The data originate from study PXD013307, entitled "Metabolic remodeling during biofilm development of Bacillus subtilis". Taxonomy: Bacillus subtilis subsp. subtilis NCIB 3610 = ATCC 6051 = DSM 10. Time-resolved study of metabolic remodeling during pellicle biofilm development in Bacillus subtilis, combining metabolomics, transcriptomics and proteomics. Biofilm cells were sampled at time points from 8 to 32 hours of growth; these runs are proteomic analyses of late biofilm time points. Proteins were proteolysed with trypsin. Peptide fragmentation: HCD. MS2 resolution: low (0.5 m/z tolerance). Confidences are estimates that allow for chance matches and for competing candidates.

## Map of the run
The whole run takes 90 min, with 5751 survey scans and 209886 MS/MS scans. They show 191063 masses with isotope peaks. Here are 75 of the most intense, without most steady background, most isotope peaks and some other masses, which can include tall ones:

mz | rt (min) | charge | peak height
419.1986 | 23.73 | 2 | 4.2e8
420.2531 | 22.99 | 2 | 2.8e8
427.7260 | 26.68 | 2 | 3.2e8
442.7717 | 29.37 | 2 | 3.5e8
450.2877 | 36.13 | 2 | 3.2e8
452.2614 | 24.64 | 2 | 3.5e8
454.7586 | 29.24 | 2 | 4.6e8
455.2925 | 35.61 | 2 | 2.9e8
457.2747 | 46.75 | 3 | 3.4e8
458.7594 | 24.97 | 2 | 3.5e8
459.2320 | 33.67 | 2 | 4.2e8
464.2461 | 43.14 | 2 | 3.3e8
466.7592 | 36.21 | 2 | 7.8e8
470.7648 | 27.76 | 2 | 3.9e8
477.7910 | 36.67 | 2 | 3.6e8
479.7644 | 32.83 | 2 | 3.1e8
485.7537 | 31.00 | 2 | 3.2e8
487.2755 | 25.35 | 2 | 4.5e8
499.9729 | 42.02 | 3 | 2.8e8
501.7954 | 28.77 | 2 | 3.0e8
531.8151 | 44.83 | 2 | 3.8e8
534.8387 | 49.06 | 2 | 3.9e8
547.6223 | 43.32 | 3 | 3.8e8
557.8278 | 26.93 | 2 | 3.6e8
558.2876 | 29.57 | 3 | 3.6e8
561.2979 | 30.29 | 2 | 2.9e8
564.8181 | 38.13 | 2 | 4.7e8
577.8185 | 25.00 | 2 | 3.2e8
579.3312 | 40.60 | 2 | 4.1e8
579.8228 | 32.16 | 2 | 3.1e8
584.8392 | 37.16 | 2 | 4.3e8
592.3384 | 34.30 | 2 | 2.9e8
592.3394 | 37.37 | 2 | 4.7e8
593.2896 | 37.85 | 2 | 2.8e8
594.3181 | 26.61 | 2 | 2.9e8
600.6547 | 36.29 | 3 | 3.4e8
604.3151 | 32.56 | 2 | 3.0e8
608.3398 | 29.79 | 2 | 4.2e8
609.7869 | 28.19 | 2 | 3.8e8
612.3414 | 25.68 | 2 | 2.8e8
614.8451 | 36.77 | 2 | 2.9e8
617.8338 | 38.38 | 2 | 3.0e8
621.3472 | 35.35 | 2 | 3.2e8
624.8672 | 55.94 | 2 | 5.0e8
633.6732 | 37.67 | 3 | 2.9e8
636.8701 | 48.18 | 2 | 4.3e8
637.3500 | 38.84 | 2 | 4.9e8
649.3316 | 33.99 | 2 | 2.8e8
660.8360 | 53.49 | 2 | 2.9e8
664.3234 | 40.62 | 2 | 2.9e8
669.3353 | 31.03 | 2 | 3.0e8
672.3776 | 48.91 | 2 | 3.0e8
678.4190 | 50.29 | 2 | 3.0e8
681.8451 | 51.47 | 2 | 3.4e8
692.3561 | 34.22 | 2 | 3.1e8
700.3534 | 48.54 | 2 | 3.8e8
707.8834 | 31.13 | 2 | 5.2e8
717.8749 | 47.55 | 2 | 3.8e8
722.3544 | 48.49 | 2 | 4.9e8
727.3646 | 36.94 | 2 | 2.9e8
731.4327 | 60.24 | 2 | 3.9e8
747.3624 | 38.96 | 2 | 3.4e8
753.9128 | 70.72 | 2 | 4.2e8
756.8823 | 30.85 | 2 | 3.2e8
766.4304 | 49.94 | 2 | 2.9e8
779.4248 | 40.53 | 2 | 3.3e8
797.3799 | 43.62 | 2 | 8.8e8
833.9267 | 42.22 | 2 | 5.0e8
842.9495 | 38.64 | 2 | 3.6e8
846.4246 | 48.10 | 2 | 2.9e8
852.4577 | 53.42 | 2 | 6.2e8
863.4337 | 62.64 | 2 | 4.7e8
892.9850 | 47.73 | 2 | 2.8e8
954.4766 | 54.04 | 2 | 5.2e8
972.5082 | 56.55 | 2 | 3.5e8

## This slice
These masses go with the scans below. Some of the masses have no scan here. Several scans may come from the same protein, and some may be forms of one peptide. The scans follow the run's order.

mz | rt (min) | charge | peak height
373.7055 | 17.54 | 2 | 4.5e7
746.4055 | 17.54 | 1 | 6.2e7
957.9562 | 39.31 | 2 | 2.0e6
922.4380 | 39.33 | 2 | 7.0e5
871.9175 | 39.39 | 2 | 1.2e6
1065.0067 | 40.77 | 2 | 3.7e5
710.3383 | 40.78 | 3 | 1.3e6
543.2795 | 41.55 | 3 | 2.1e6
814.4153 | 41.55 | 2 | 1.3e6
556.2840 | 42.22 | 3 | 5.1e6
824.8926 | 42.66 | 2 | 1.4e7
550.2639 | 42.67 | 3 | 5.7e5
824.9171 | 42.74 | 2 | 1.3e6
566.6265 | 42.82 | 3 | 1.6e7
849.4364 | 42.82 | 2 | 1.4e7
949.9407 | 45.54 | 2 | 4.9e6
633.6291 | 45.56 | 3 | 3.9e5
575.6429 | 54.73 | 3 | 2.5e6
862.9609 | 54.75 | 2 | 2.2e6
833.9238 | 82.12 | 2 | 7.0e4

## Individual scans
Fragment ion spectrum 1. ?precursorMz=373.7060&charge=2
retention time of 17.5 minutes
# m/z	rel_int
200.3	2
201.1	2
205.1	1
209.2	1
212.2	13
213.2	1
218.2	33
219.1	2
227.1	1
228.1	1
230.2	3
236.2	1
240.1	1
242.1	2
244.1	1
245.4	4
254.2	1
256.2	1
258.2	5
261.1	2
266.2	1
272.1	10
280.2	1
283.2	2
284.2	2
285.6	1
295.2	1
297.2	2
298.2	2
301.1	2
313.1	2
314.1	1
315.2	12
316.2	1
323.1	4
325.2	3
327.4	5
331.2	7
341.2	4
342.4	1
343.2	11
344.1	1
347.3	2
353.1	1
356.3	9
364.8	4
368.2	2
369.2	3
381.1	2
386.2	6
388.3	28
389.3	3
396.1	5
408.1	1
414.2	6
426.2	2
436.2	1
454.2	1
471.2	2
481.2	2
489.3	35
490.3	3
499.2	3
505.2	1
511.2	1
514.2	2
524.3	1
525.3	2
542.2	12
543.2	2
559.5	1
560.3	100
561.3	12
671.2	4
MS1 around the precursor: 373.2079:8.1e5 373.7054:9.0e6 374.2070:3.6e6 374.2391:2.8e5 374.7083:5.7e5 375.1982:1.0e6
Annotated peaks:
- y_6, 560.3
- y_5, 489.3
- y_2, 218.2
- y_4, 388.3
- y_6 13C, 561.3
- y_3, 331.2
- b_3, 258.2
- b_4-H2O, 341.2
- precursor-H2O^2, 364.8
- y_5 13C, 490.3
- y_4 13C, 389.3
- a_3, 230.2
- y_3-H2O, 313.1
Possible identities: {"GEATGLAK": 0.99}
From: Phosphate-binding protein PstS (pstS, P46338)

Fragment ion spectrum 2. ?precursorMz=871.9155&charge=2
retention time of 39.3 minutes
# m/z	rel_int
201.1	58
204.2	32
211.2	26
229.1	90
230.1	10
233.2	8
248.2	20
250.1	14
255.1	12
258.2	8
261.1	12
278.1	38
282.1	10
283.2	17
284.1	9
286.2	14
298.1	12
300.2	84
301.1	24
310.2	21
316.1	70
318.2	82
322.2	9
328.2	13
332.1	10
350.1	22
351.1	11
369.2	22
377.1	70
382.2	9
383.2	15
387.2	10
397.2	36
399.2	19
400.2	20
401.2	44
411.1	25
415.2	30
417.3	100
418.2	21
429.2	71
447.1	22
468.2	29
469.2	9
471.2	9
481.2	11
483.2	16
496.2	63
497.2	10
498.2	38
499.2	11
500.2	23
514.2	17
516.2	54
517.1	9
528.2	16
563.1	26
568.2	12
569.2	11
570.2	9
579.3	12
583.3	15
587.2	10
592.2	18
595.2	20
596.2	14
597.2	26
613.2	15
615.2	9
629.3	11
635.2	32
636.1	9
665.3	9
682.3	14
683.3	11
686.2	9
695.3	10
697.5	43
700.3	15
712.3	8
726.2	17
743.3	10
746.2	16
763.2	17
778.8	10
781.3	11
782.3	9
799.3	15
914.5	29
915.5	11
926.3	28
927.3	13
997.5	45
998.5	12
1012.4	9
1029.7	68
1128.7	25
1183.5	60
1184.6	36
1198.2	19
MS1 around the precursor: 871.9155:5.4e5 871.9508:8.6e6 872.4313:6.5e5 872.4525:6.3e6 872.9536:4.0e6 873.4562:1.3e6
Annotated peaks:
- b_4-H2O, 429.2
- y_9, 1183.5
- y_8, 997.5
- y_11^2, 697.5
- y_4, 498.2
- y_9 13C, 1184.6
- y_5, 635.2
- y_7, 926.3
- y_3, 411.1
- b_3, 350.1
- b_4, 447.1
- y_2, 248.2
- y_9^2, 592.2
- y_6, 763.2
- b_6, 746.2
- b_7-H2O, 799.3
- y_7 13C, 927.3
- y_8 13C, 998.5
- y_4 13C, 499.2
- y_4-NH3, 481.2
- y_12^2, 778.8
- b_3-H2O, 332.1
- y_5 13C, 636.1
Possible identities: {"GEYPIWAYQHSYTK": 0.99}
From: Phosphate-binding protein PstS (pstS, P46338)

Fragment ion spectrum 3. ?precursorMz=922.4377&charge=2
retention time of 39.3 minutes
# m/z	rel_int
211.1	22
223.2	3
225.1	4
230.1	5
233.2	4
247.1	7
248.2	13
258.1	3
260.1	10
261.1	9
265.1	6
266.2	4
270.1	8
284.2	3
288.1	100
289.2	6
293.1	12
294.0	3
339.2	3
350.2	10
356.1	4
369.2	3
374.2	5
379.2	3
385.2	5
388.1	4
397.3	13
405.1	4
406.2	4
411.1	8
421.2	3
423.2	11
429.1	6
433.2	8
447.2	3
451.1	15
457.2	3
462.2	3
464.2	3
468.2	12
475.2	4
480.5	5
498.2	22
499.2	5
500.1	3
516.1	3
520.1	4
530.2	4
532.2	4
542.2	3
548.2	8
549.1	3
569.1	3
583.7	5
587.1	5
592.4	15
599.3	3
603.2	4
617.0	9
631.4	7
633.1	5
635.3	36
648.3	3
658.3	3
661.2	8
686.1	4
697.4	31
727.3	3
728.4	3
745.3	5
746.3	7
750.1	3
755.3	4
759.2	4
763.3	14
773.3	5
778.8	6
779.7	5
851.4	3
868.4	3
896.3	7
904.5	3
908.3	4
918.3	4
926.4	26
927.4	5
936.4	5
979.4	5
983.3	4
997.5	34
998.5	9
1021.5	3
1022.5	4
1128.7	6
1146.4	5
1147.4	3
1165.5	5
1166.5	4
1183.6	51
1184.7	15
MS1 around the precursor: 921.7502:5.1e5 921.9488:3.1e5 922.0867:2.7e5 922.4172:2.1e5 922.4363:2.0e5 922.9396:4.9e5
Against scan 2, this peptide measures about 101.04 Da heavier. Recurring here: that scan's y_4, y_5, y_6, y_7, y_8, y_9, y_9^2 and y_11^2. Moved by the same mass: scan 2's b_3 to 451.1 (b_4 here), b_4 to 548.2 (b_5 here).
Annotated peaks:
- b_3, 288.1
- y_9, 1183.6
- y_5, 635.3
- y_8, 997.5
- y_11^2, 697.4
- y_7, 926.4
- y_4, 498.2
- y_9^2, 592.4
- b_4, 451.1
- y_9 13C, 1184.7
- y_6, 763.3
- y_2, 248.2
- a_4, 423.2
- a_3, 260.1
- y_8 13C, 998.5
- b_4-H2O, 433.2
- b_3-H2O, 270.1
- b_6, 661.2
- y_3, 411.1
- b_5, 548.2
- y_7 13C, 927.4
- y_2-H2O, 230.1
- y_4 13C, 499.2
- y_6-H2O, 745.3
- y_8-H2O, 979.4
- b_5-H2O, 530.2
- b_5 13C, 549.1
Possible identities: {"TGEYPIWAYQHSYTK": 0.99}
From: Phosphate-binding protein PstS (pstS, P46338)

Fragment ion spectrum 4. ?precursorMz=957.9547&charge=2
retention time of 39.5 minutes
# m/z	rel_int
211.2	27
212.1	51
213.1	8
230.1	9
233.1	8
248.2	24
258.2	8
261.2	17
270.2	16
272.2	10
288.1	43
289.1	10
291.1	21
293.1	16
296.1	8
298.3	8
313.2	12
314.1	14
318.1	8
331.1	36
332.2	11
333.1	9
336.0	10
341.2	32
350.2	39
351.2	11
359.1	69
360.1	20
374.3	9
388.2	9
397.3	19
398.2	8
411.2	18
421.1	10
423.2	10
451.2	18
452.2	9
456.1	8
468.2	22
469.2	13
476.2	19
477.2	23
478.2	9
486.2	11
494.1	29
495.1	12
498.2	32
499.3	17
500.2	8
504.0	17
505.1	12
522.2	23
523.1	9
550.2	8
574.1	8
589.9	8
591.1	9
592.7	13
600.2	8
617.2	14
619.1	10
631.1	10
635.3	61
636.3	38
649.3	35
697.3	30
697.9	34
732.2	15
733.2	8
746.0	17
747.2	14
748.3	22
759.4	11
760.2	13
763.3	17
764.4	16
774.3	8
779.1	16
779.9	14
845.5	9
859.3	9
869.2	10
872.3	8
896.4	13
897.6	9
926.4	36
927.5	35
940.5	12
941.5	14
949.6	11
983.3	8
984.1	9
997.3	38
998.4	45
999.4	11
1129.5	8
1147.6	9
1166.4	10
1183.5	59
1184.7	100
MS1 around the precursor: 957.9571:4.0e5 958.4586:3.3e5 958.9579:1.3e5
Relative to scan 3, this peptide measures about 71.03 Da heavier. The two peak together, so the shorter may have broken off the longer in the ion source. Recurring here: that scan's y_3, y_4, y_5, y_6, y_7, y_8, y_9 and y_11^2. Moved by the same mass: scan 3's b_3 to 359.1 (b_4 here), b_4 to 522.2 (b_5 here), b_5 to 619.1 (b_6 here), b_6 to 732.2 (b_7 here).
Annotated peaks:
- b_4, 359.1
- y_5, 635.3
- y_9, 1183.5
- b_3-H2O, 212.1
- y_8, 997.3
- a_4, 331.1
- y_7, 926.4
- y_10^2, 649.3
- b_4-H2O, 341.2
- y_4, 498.2
- y_11^2, 697.3
- a_5, 494.1
- y_2, 248.2
- b_5, 522.2
- b_4 13C, 360.1
- y_3, 411.2
- y_6, 763.3
- b_7, 732.2
- b_6, 619.1
- b_3 or y_2-H2O, 230.1
- b_5 13C, 523.1
- y_14^2, 872.3
- b_7 13C, 733.2
Possible identities: {"ATGEYPIWAYQHSYTK": 0.99}
From: Phosphate-binding protein PstS (pstS, P46338)

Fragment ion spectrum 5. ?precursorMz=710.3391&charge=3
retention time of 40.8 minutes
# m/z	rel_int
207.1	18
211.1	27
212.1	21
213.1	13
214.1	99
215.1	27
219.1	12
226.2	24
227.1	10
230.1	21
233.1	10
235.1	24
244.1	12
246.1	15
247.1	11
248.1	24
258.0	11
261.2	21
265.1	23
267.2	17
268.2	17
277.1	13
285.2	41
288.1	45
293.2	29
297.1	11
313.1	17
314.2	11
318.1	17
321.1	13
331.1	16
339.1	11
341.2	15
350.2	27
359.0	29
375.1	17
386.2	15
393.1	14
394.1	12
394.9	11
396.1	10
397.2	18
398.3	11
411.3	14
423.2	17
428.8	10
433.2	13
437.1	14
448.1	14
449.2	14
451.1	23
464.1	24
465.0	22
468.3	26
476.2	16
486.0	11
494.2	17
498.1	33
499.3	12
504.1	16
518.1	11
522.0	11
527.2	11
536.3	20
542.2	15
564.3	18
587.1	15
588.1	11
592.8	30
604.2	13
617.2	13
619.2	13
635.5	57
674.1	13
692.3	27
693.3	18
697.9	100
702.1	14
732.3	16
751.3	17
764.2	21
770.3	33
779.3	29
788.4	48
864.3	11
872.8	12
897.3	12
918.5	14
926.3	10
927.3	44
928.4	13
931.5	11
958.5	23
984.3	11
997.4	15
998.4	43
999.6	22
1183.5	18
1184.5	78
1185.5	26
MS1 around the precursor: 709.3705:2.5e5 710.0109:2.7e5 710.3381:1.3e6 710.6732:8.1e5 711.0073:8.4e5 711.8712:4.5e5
Compared with scan 4, this peptide measures about 214.10 Da heavier. Shared peaks include that scan's y_2, y_3, y_4 and y_5.
Annotated peaks:
- y_11^2, 697.9
- b_2, 214.1
- y_9, 1184.5
- y_5, 635.5
- y_7, 927.3
- y_8, 998.4
- b_3, 285.2
- y_4, 498.1
- y_9^2 or b_11-H2O^2, 592.8
- y_12^2, 779.3
- y_9 13C, 1185.5
- y_2, 248.1
- y_16^2, 958.5
- y_6, 764.2
- b_4, 386.2
- y_3, 411.3
- y_7 13C, 928.4
Possible identities: {"NVATGEYPIWAYQ[Deamidated]HSYTK": 0.98}
From: Phosphate-binding protein PstS (pstS, P46338)

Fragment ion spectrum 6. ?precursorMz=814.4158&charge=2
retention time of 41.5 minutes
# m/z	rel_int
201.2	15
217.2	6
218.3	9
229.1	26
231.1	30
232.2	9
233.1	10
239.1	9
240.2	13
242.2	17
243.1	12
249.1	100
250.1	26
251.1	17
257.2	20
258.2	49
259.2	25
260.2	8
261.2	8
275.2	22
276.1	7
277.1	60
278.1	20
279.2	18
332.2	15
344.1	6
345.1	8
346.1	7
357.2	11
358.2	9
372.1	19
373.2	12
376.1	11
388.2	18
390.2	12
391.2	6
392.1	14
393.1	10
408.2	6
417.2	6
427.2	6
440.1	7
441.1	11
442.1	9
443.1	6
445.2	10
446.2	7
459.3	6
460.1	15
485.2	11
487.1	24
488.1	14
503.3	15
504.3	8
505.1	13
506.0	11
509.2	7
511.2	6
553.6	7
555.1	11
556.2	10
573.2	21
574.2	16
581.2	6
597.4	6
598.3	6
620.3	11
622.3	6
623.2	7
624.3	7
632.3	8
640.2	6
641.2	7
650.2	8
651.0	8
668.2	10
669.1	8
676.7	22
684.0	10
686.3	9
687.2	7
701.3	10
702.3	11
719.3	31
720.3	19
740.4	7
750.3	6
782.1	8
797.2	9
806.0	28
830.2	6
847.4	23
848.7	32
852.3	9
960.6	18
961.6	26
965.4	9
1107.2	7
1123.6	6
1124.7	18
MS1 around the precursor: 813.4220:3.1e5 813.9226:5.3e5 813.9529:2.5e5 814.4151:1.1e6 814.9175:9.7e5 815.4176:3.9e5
Annotated peaks:
- a_2, 249.1
- b_2, 277.1
- y_2-NH3, 258.2
- y_6, 719.3
- b_4-H2O, 487.1
- y_7, 847.4
- y_2, 275.2
- y_2-H2O, 257.2
- b_3-H2O, 372.1
- y_8, 960.6
- y_3, 388.2
- y_4, 503.3
- b_4, 505.1
- b_3, 390.2
- y_6-NH3, 702.3
- b_5, 668.2
- y_5, 632.3
- y_9, 1123.6
Possible identities: {"EFLDYLKSEDIQK": 0.99}
From: Phosphate-binding protein PstS (pstS, P46338)

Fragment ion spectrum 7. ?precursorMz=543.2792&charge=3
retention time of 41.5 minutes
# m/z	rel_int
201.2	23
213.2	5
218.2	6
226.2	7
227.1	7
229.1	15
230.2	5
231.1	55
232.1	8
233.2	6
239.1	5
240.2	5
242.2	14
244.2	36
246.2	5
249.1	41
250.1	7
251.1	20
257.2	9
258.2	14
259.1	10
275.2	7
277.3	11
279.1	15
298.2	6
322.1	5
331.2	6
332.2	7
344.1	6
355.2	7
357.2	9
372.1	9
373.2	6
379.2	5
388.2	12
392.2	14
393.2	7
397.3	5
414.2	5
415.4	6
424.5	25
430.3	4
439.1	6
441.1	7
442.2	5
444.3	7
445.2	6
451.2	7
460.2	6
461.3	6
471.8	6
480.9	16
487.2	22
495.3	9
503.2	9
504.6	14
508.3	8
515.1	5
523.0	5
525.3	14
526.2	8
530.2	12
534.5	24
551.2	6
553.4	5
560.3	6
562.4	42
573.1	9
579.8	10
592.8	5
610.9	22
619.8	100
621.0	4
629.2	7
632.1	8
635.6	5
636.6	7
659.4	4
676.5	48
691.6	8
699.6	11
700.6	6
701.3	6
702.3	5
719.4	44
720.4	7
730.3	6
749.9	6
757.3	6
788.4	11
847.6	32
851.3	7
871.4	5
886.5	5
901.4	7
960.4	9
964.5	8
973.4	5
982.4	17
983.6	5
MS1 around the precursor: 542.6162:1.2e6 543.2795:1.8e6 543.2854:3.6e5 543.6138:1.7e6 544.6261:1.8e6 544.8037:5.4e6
Same neutral mass as scan 6, at another charge and at about the same time. Recurring here: scan 6's y_2, y_3, y_4, y_6, y_7 and y_8.
Annotated peaks:
- y_10^2, 619.8
- y_11^2, 676.5
- y_6, 719.4
- y_9^2, 562.4
- a_2, 249.1
- y_7, 847.6
- y_7^2, 424.5
- y_10-H2O^2, 610.9
- b_4-H2O, 487.2
- y_8^2, 480.9
- y_2-NH3, 258.2
- y_3, 388.2
- b_2 or y_7-H2O^3, 277.3
- y_8, 960.4
- y_2-H2O, 257.2
- b_3-H2O, 372.1
- y_4, 503.2
- y_2, 275.2
- y_6 13C, 720.4
Possible identities: {"EFLDYLKSEDIQK": 0.99}
From: Phosphate-binding protein PstS (pstS, P46338)

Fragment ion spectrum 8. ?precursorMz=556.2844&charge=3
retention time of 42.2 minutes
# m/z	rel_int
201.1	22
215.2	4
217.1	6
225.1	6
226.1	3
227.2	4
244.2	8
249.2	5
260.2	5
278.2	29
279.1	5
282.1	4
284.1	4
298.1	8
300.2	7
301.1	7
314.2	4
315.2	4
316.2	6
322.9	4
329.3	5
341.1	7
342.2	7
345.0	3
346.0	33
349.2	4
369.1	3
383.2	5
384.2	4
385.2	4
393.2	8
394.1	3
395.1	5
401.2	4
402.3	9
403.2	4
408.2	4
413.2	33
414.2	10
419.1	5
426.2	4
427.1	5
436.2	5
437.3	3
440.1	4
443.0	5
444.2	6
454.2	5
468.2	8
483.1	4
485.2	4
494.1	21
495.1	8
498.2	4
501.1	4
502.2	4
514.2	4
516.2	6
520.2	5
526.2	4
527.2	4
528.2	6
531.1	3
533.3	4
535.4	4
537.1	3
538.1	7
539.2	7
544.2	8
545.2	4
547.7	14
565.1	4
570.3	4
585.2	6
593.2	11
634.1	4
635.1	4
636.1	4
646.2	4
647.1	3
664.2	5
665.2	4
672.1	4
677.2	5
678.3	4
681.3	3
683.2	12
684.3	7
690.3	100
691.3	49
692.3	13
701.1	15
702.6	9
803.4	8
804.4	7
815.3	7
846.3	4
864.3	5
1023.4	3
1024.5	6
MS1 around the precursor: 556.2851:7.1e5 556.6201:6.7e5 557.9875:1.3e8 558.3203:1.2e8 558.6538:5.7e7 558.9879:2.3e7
Annotated peaks:
- y_6, 690.3
- y_6 13C, 691.3
- y_6^2, 346.0
- y_2, 278.2
- b_2, 201.1
- y_4, 494.1
- b_7-H2O, 683.2
- y_5, 593.2
- y_7^2, 402.3
- y_7, 803.4
- y_3, 393.2
- y_4 13C, 495.1
- b_3, 300.2
- b_5, 516.2
- b_8, 864.3
- b_4-H2O, 383.2
- b_4, 401.2
- b_5-H2O, 498.2
- y_9, 1023.4
Possible identities: {"SIVTDQGYIPVTDMK": 0.99}
From: Phosphate-binding protein PstS (pstS, P46338)

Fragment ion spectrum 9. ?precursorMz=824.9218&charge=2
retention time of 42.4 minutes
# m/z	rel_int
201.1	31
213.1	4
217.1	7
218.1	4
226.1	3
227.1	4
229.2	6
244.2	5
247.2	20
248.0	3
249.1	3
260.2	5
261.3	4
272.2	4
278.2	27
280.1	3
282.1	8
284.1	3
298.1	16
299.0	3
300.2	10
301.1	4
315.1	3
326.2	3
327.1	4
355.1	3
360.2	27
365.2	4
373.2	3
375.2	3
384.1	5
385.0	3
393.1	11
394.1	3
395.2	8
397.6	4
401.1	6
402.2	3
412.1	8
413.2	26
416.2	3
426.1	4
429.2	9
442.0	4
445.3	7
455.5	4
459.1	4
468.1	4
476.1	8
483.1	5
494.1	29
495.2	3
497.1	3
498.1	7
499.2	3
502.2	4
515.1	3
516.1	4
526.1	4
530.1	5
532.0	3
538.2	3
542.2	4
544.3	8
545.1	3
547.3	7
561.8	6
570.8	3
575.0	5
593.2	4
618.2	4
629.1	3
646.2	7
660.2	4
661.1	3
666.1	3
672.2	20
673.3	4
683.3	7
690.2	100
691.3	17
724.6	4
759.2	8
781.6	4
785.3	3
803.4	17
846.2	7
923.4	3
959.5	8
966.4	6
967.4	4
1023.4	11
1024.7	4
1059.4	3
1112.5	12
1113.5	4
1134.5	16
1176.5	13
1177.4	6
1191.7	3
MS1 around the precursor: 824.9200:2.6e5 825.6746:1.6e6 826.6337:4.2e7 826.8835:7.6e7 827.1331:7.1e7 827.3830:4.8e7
Annotated peaks:
- y_6, 690.2
- b_2, 201.1
- y_4, 494.1
- y_2, 278.2
- y_6-H2O, 672.2
- y_7, 803.4
- y_6 13C, 691.3
- y_10-NH3, 1134.5
- y_9, 1023.4
- y_3, 393.1
- b_3, 300.2
- b_9, 959.5
- b_3-H2O, 282.1
- b_7, 683.3
- y_8, 966.4
- y_5, 593.2
- b_4-H2O, 365.2
- y_8 13C, 967.4
- a_3, 272.2
- y_3 13C, 394.1
- y_4 13C, 495.2
Possible identities: {"SIVT[Dehydrated]DQGYIPVTDMK": 0.45, "SIVTD[Dehydrated]QGYIPVTDMK": 0.40}
From: Phosphate-binding protein PstS (pstS, P46338)

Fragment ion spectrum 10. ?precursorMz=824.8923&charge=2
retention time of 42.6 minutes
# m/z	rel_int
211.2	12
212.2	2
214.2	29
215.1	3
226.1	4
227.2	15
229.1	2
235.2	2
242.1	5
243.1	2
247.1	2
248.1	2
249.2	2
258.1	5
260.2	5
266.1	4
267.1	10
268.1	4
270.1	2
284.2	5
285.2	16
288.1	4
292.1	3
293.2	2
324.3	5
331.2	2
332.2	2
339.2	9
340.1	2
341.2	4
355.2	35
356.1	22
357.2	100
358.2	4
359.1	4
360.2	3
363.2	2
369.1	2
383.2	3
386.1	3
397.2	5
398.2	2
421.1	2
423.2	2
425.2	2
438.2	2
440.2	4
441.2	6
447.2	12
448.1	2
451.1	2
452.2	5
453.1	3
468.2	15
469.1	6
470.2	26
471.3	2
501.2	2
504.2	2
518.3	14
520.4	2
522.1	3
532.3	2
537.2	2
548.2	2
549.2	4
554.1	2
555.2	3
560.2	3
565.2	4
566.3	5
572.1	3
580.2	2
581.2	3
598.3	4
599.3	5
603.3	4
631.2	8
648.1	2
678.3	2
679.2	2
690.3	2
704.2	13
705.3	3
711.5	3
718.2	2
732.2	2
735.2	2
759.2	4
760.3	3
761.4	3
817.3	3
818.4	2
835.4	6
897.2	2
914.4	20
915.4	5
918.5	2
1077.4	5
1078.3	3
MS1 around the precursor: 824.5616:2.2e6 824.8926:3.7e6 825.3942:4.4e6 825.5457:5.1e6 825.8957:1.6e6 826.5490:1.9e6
Relative to scan 5, this peptide measures about 480.23 Da lighter. Recurring here: that scan's b_2, b_3 and b_4. Moved by the same mass: scan 5's y_6 to 284.2 (y_2 here), y_7 to 447.2 (y_3 here), y_8 to 518.3 (y_4 here), y_9 to 704.2 (y_5 here).
Annotated peaks:
- b_2, 214.2
- y_7, 914.4
- b_3, 285.2
- y_4, 518.3
- y_5, 704.2
- y_3, 447.2
- b_3-H2O or y_2-NH3, 267.1
- y_7 13C, 915.4
- y_8, 1077.4
- y_2, 284.2
- y_6, 817.3
- b_4, 386.1
- b_6-NH3, 555.2
- y_5 13C, 705.3
- y_8 13C, 1078.3
- b_4-NH3, 369.1
- b_5-H2O, 425.2
- y_6 13C, 818.4
- y_3 13C, 448.1
Possible identities: {"NVATGEYPIWAYQH": 0.99}
From: Phosphate-binding protein PstS (pstS, P46338)

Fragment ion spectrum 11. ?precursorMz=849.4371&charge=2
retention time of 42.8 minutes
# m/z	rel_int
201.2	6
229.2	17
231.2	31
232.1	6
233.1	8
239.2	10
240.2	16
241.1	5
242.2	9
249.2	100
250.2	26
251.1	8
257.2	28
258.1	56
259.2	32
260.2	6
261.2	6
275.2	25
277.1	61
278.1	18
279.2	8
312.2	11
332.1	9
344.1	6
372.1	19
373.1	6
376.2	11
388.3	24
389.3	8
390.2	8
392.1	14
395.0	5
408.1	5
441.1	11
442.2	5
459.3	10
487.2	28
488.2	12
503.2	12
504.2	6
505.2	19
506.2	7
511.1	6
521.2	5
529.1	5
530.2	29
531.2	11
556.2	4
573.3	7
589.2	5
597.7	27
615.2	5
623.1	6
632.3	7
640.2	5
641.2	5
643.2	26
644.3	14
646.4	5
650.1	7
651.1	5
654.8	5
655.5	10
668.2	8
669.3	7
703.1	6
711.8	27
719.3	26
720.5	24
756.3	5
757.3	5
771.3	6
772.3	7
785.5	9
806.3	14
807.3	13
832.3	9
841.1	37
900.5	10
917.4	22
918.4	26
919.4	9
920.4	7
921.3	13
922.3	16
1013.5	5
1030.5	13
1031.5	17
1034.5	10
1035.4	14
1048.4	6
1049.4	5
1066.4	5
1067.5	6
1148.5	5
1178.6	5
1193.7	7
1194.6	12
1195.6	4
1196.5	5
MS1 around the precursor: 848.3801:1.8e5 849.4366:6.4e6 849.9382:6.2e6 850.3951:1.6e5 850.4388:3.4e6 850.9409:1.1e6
Relative to scan 6, this peptide measures about 70.04 Da heavier. The peaks in common include that scan's b_2, b_4, b_5, y_2, y_3, y_4, y_5 and y_6. Shifted by that mass: that scan's y_7 to 917.4, y_8 to 1030.5, y_9 to 1193.7.
Annotated peaks:
- a_2, 249.2
- b_2, 277.1
- y_2-NH3, 258.1
- b_4-H2O, 487.2
- y_2-H2O, 257.2
- y_6, 719.3
- y_2, 275.2
- y_3, 388.3
- y_7, 917.4
- b_3-H2O, 372.1
- b_4, 505.2
- y_8, 1030.5
- y_4, 503.2
- b_4-H2O 13C, 488.2
- y_7^2, 459.3
- y_7-NH3, 900.5
- y_3 13C, 389.3
- b_5, 668.2
- y_9, 1193.7
- y_5, 632.3
- b_4 13C, 506.2
- y_4 13C, 504.2
- a_5, 640.2
- y_8-NH3, 1013.5
- y_10^2, 654.8
- b_9-NH3, 1178.6
- b_8, 1066.4
- y_5-NH3, 615.2
- b_9, 1195.6
Possible identities: {"EFLDYLK[Butyryl]SEDIQK": 0.90}
From: Phosphate-binding protein PstS (pstS, P46338)

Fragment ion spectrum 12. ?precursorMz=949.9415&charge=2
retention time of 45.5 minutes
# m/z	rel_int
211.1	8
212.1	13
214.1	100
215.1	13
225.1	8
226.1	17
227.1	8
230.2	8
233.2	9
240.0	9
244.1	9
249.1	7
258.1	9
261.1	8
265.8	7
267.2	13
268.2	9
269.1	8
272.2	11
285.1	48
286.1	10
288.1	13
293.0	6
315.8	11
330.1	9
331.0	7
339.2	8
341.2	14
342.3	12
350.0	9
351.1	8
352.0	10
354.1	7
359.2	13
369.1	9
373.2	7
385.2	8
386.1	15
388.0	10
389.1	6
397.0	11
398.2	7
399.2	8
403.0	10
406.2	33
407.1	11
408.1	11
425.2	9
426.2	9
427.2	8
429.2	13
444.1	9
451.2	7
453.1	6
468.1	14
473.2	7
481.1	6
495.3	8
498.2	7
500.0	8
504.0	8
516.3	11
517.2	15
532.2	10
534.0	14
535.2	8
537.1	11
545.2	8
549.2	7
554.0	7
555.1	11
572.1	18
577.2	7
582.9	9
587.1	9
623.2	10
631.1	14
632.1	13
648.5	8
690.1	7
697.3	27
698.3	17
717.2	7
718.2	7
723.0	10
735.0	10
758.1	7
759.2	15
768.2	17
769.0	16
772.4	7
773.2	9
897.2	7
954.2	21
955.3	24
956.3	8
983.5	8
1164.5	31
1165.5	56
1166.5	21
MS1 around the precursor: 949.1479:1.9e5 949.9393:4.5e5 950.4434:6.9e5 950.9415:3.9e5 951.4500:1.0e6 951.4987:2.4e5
Relative to scan 10, this peptide measures about 250.10 Da heavier. The peaks in common include scan 10's b_2, b_3 and b_4. Shifted by that mass: that scan's y_3 to 697.3 (y_5 here), y_4 to 768.2 (y_6 here), y_5 to 954.2 (y_7 here), y_7 to 1164.5 (y_9 here).
Annotated peaks:
- b_2, 214.1
- b_3, 285.1
- y_3, 406.2
- y_9, 1164.5
- y_5, 697.3
- y_7, 954.2
- b_6, 572.1
- y_6, 768.2
- b_4, 386.1
- y_4-NH3, 517.2
- b_3-H2O, 267.2
- y_3 13C, 407.1
- b_6-NH3, 555.1
- y_9^2, 582.9
- b_4-NH3, 369.1
- b_5-H2O, 425.2
- b_5-NH3, 426.2
- b_7-H2O, 717.2
Possible identities: {"NVATGEYPIWAYQHSY": 0.99}
From: Phosphate-binding protein PstS (pstS, P46338)

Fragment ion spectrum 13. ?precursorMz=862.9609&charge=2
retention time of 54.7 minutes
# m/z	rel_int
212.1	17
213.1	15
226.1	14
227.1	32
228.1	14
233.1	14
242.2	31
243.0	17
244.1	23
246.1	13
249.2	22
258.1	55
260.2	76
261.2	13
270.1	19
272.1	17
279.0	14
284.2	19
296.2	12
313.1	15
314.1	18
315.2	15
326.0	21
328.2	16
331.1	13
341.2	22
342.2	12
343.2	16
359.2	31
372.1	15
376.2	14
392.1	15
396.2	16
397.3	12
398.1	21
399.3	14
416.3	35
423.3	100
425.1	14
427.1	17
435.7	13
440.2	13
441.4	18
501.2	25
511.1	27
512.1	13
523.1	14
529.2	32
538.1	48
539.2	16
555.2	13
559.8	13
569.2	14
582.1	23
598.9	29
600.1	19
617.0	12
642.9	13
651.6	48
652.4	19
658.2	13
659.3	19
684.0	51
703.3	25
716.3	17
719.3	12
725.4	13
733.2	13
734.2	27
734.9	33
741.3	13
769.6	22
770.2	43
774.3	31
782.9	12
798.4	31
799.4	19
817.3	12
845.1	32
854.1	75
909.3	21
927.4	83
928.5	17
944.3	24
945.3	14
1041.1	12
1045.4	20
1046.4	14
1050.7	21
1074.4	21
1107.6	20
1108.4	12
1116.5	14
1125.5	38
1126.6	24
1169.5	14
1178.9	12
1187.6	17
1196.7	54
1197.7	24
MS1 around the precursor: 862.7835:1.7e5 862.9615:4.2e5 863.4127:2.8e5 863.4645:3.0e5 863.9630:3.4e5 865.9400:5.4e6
Annotated peaks:
- y_3, 423.3
- y_7, 927.4
- y_2, 260.2
- precursor-H2O^2, 854.1
- b_3, 258.1
- y_9, 1196.7
- y_11^2, 684.0
- y_4, 538.1
- y_8, 1125.5
- b_6, 529.2
- y_6 or b_8, 798.4
- b_4, 359.2
- y_2-H2O, 242.2
- y_9^2, 598.9
- a_6, 501.2
- y_8 13C, 1126.6
- y_9 13C, 1197.7
- b_5-H2O, 398.1
- b_10, 1074.4
- y_8-H2O, 1107.6
- y_7 13C, 928.5
- b_11, 1187.6
- y_4 13C, 539.2
- b_11-H2O, 1169.5
- a_4, 331.1
Possible identities: {"GEATGLAK[Butyryl]EFLDYLK": 0.90}
From: Phosphate-binding protein PstS (pstS, P46338)

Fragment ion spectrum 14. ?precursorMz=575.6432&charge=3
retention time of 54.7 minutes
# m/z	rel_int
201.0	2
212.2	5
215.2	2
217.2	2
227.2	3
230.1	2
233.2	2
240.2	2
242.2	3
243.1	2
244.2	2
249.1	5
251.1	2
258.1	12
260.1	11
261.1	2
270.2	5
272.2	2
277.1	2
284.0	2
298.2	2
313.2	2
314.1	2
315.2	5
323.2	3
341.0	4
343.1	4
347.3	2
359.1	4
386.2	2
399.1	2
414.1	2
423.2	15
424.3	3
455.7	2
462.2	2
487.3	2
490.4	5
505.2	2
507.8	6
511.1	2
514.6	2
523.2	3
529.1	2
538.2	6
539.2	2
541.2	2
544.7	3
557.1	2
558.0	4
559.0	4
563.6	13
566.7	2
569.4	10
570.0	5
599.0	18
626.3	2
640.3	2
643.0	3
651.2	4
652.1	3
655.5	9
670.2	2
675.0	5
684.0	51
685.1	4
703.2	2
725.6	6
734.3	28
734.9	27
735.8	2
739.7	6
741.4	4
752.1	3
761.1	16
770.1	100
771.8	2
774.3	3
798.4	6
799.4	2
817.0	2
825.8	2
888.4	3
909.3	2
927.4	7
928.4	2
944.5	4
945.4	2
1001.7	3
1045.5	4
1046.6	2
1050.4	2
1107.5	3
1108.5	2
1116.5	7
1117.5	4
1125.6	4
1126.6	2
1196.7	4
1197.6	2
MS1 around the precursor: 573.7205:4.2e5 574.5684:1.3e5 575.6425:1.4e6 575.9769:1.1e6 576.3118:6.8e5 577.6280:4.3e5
Same neutral mass as scan 13, in a different charge state and at about the same time. The peaks in common include scan 13's b_4, y_2, y_3, y_4, y_8, y_9, y_9^2 and y_11^2.
Annotated peaks:
- y_13^2, 770.1
- y_11^2, 684.0
- y_12^2, 734.3
- y_9^2, 599.0
- y_13-H2O^2, 761.1
- y_3, 423.2
- y_8^2, 563.6
- b_3, 258.1
- y_2, 260.1
- y_10^2, 655.5
- y_4, 538.2
- b_4, 359.1
- y_9, 1196.7
- y_5, 651.2
- y_8, 1125.6
- y_3 13C, 424.3
- y_2-H2O, 242.2
- y_4 13C, 539.2
- y_9 13C, 1197.6
- y_8 13C, 1126.6
Possible identities: {"GEATGLAK[Butyryl]EFLDYLK": 0.70}
From: Phosphate-binding protein PstS (pstS, P46338), if the peptide is right

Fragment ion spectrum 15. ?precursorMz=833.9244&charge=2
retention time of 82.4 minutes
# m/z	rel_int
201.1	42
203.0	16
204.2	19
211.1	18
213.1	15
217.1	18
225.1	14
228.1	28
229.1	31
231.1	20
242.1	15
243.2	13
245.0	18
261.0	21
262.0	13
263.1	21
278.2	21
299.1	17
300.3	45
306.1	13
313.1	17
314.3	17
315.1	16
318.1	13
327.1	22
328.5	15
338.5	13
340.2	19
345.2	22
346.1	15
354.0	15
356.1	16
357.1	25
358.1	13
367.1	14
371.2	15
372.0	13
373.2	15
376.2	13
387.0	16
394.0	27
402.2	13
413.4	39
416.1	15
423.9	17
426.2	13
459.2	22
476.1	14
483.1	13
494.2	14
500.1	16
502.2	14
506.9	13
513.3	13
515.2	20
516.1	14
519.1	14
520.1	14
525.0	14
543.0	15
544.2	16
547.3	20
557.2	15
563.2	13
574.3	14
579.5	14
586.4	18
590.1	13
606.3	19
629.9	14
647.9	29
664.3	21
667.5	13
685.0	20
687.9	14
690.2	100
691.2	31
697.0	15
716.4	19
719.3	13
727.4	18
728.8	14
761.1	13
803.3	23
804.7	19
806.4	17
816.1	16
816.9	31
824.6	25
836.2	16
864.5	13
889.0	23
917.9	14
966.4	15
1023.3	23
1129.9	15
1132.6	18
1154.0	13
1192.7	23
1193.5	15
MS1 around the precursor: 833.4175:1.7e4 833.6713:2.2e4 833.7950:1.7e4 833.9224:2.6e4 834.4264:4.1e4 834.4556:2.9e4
Same neutral mass as scan 8, at another charge, but 40 min later. Shared peaks include scan 8's b_2, b_3, y_2, y_4, y_6, y_7 and y_9.
Annotated peaks:
- y_6, 690.2
- b_3, 300.3
- b_2, 201.1
- y_6 13C, 691.2
- y_9, 1023.3
- y_7, 803.3
- y_2, 278.2
- a_4, 373.2
- y_8, 966.4
- y_4, 494.2
Possible identities: {"SIVTDQGYIPVTDMK": 0.99}
From: Phosphate-binding protein PstS (pstS, P46338)

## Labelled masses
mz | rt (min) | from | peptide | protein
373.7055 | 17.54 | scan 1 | GEATGLAK | pstS
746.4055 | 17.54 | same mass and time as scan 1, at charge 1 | GEATGLAK | pstS
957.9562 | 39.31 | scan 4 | ATGEYPIWAYQHSYTK | pstS
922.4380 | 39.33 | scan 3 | TGEYPIWAYQHSYTK | pstS
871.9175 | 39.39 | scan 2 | GEYPIWAYQHSYTK | pstS
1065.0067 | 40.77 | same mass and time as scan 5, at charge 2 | NVATGEYPIWAYQ[Deamidated]HSYTK | pstS
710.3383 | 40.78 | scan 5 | NVATGEYPIWAYQ[Deamidated]HSYTK | pstS
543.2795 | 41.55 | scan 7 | EFLDYLKSEDIQK | pstS
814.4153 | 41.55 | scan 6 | EFLDYLKSEDIQK | pstS
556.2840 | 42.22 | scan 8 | SIVTDQGYIPVTDMK | pstS
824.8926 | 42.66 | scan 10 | NVATGEYPIWAYQH | pstS
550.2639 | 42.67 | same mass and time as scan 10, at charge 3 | NVATGEYPIWAYQH | pstS
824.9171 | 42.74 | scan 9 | SIVT[Dehydrated]DQGYIPVTDMK (site uncertain) | pstS
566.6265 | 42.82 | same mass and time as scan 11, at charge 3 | EFLDYLK[Butyryl]SEDIQK | pstS
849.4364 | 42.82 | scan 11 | EFLDYLK[Butyryl]SEDIQK | pstS
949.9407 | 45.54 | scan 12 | NVATGEYPIWAYQHSY | pstS
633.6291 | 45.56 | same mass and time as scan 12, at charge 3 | NVATGEYPIWAYQHSY | pstS
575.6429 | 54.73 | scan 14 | GEATGLAK[Butyryl]EFLDYLK (uncertain) | pstS, if the peptide is right
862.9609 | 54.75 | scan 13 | GEATGLAK[Butyryl]EFLDYLK | pstS
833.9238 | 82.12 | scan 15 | SIVTDQGYIPVTDMK | pstS

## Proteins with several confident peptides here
- Scans 1, 2, 3, 4, 5, 6, 7, 8, 9, 10, 11, 12, 13 and 15: 10 peptides of Phosphate-binding protein PstS (pstS, P46338). These scans cover residues 237-290 of its 300 residues. Scan 14 may belong here too.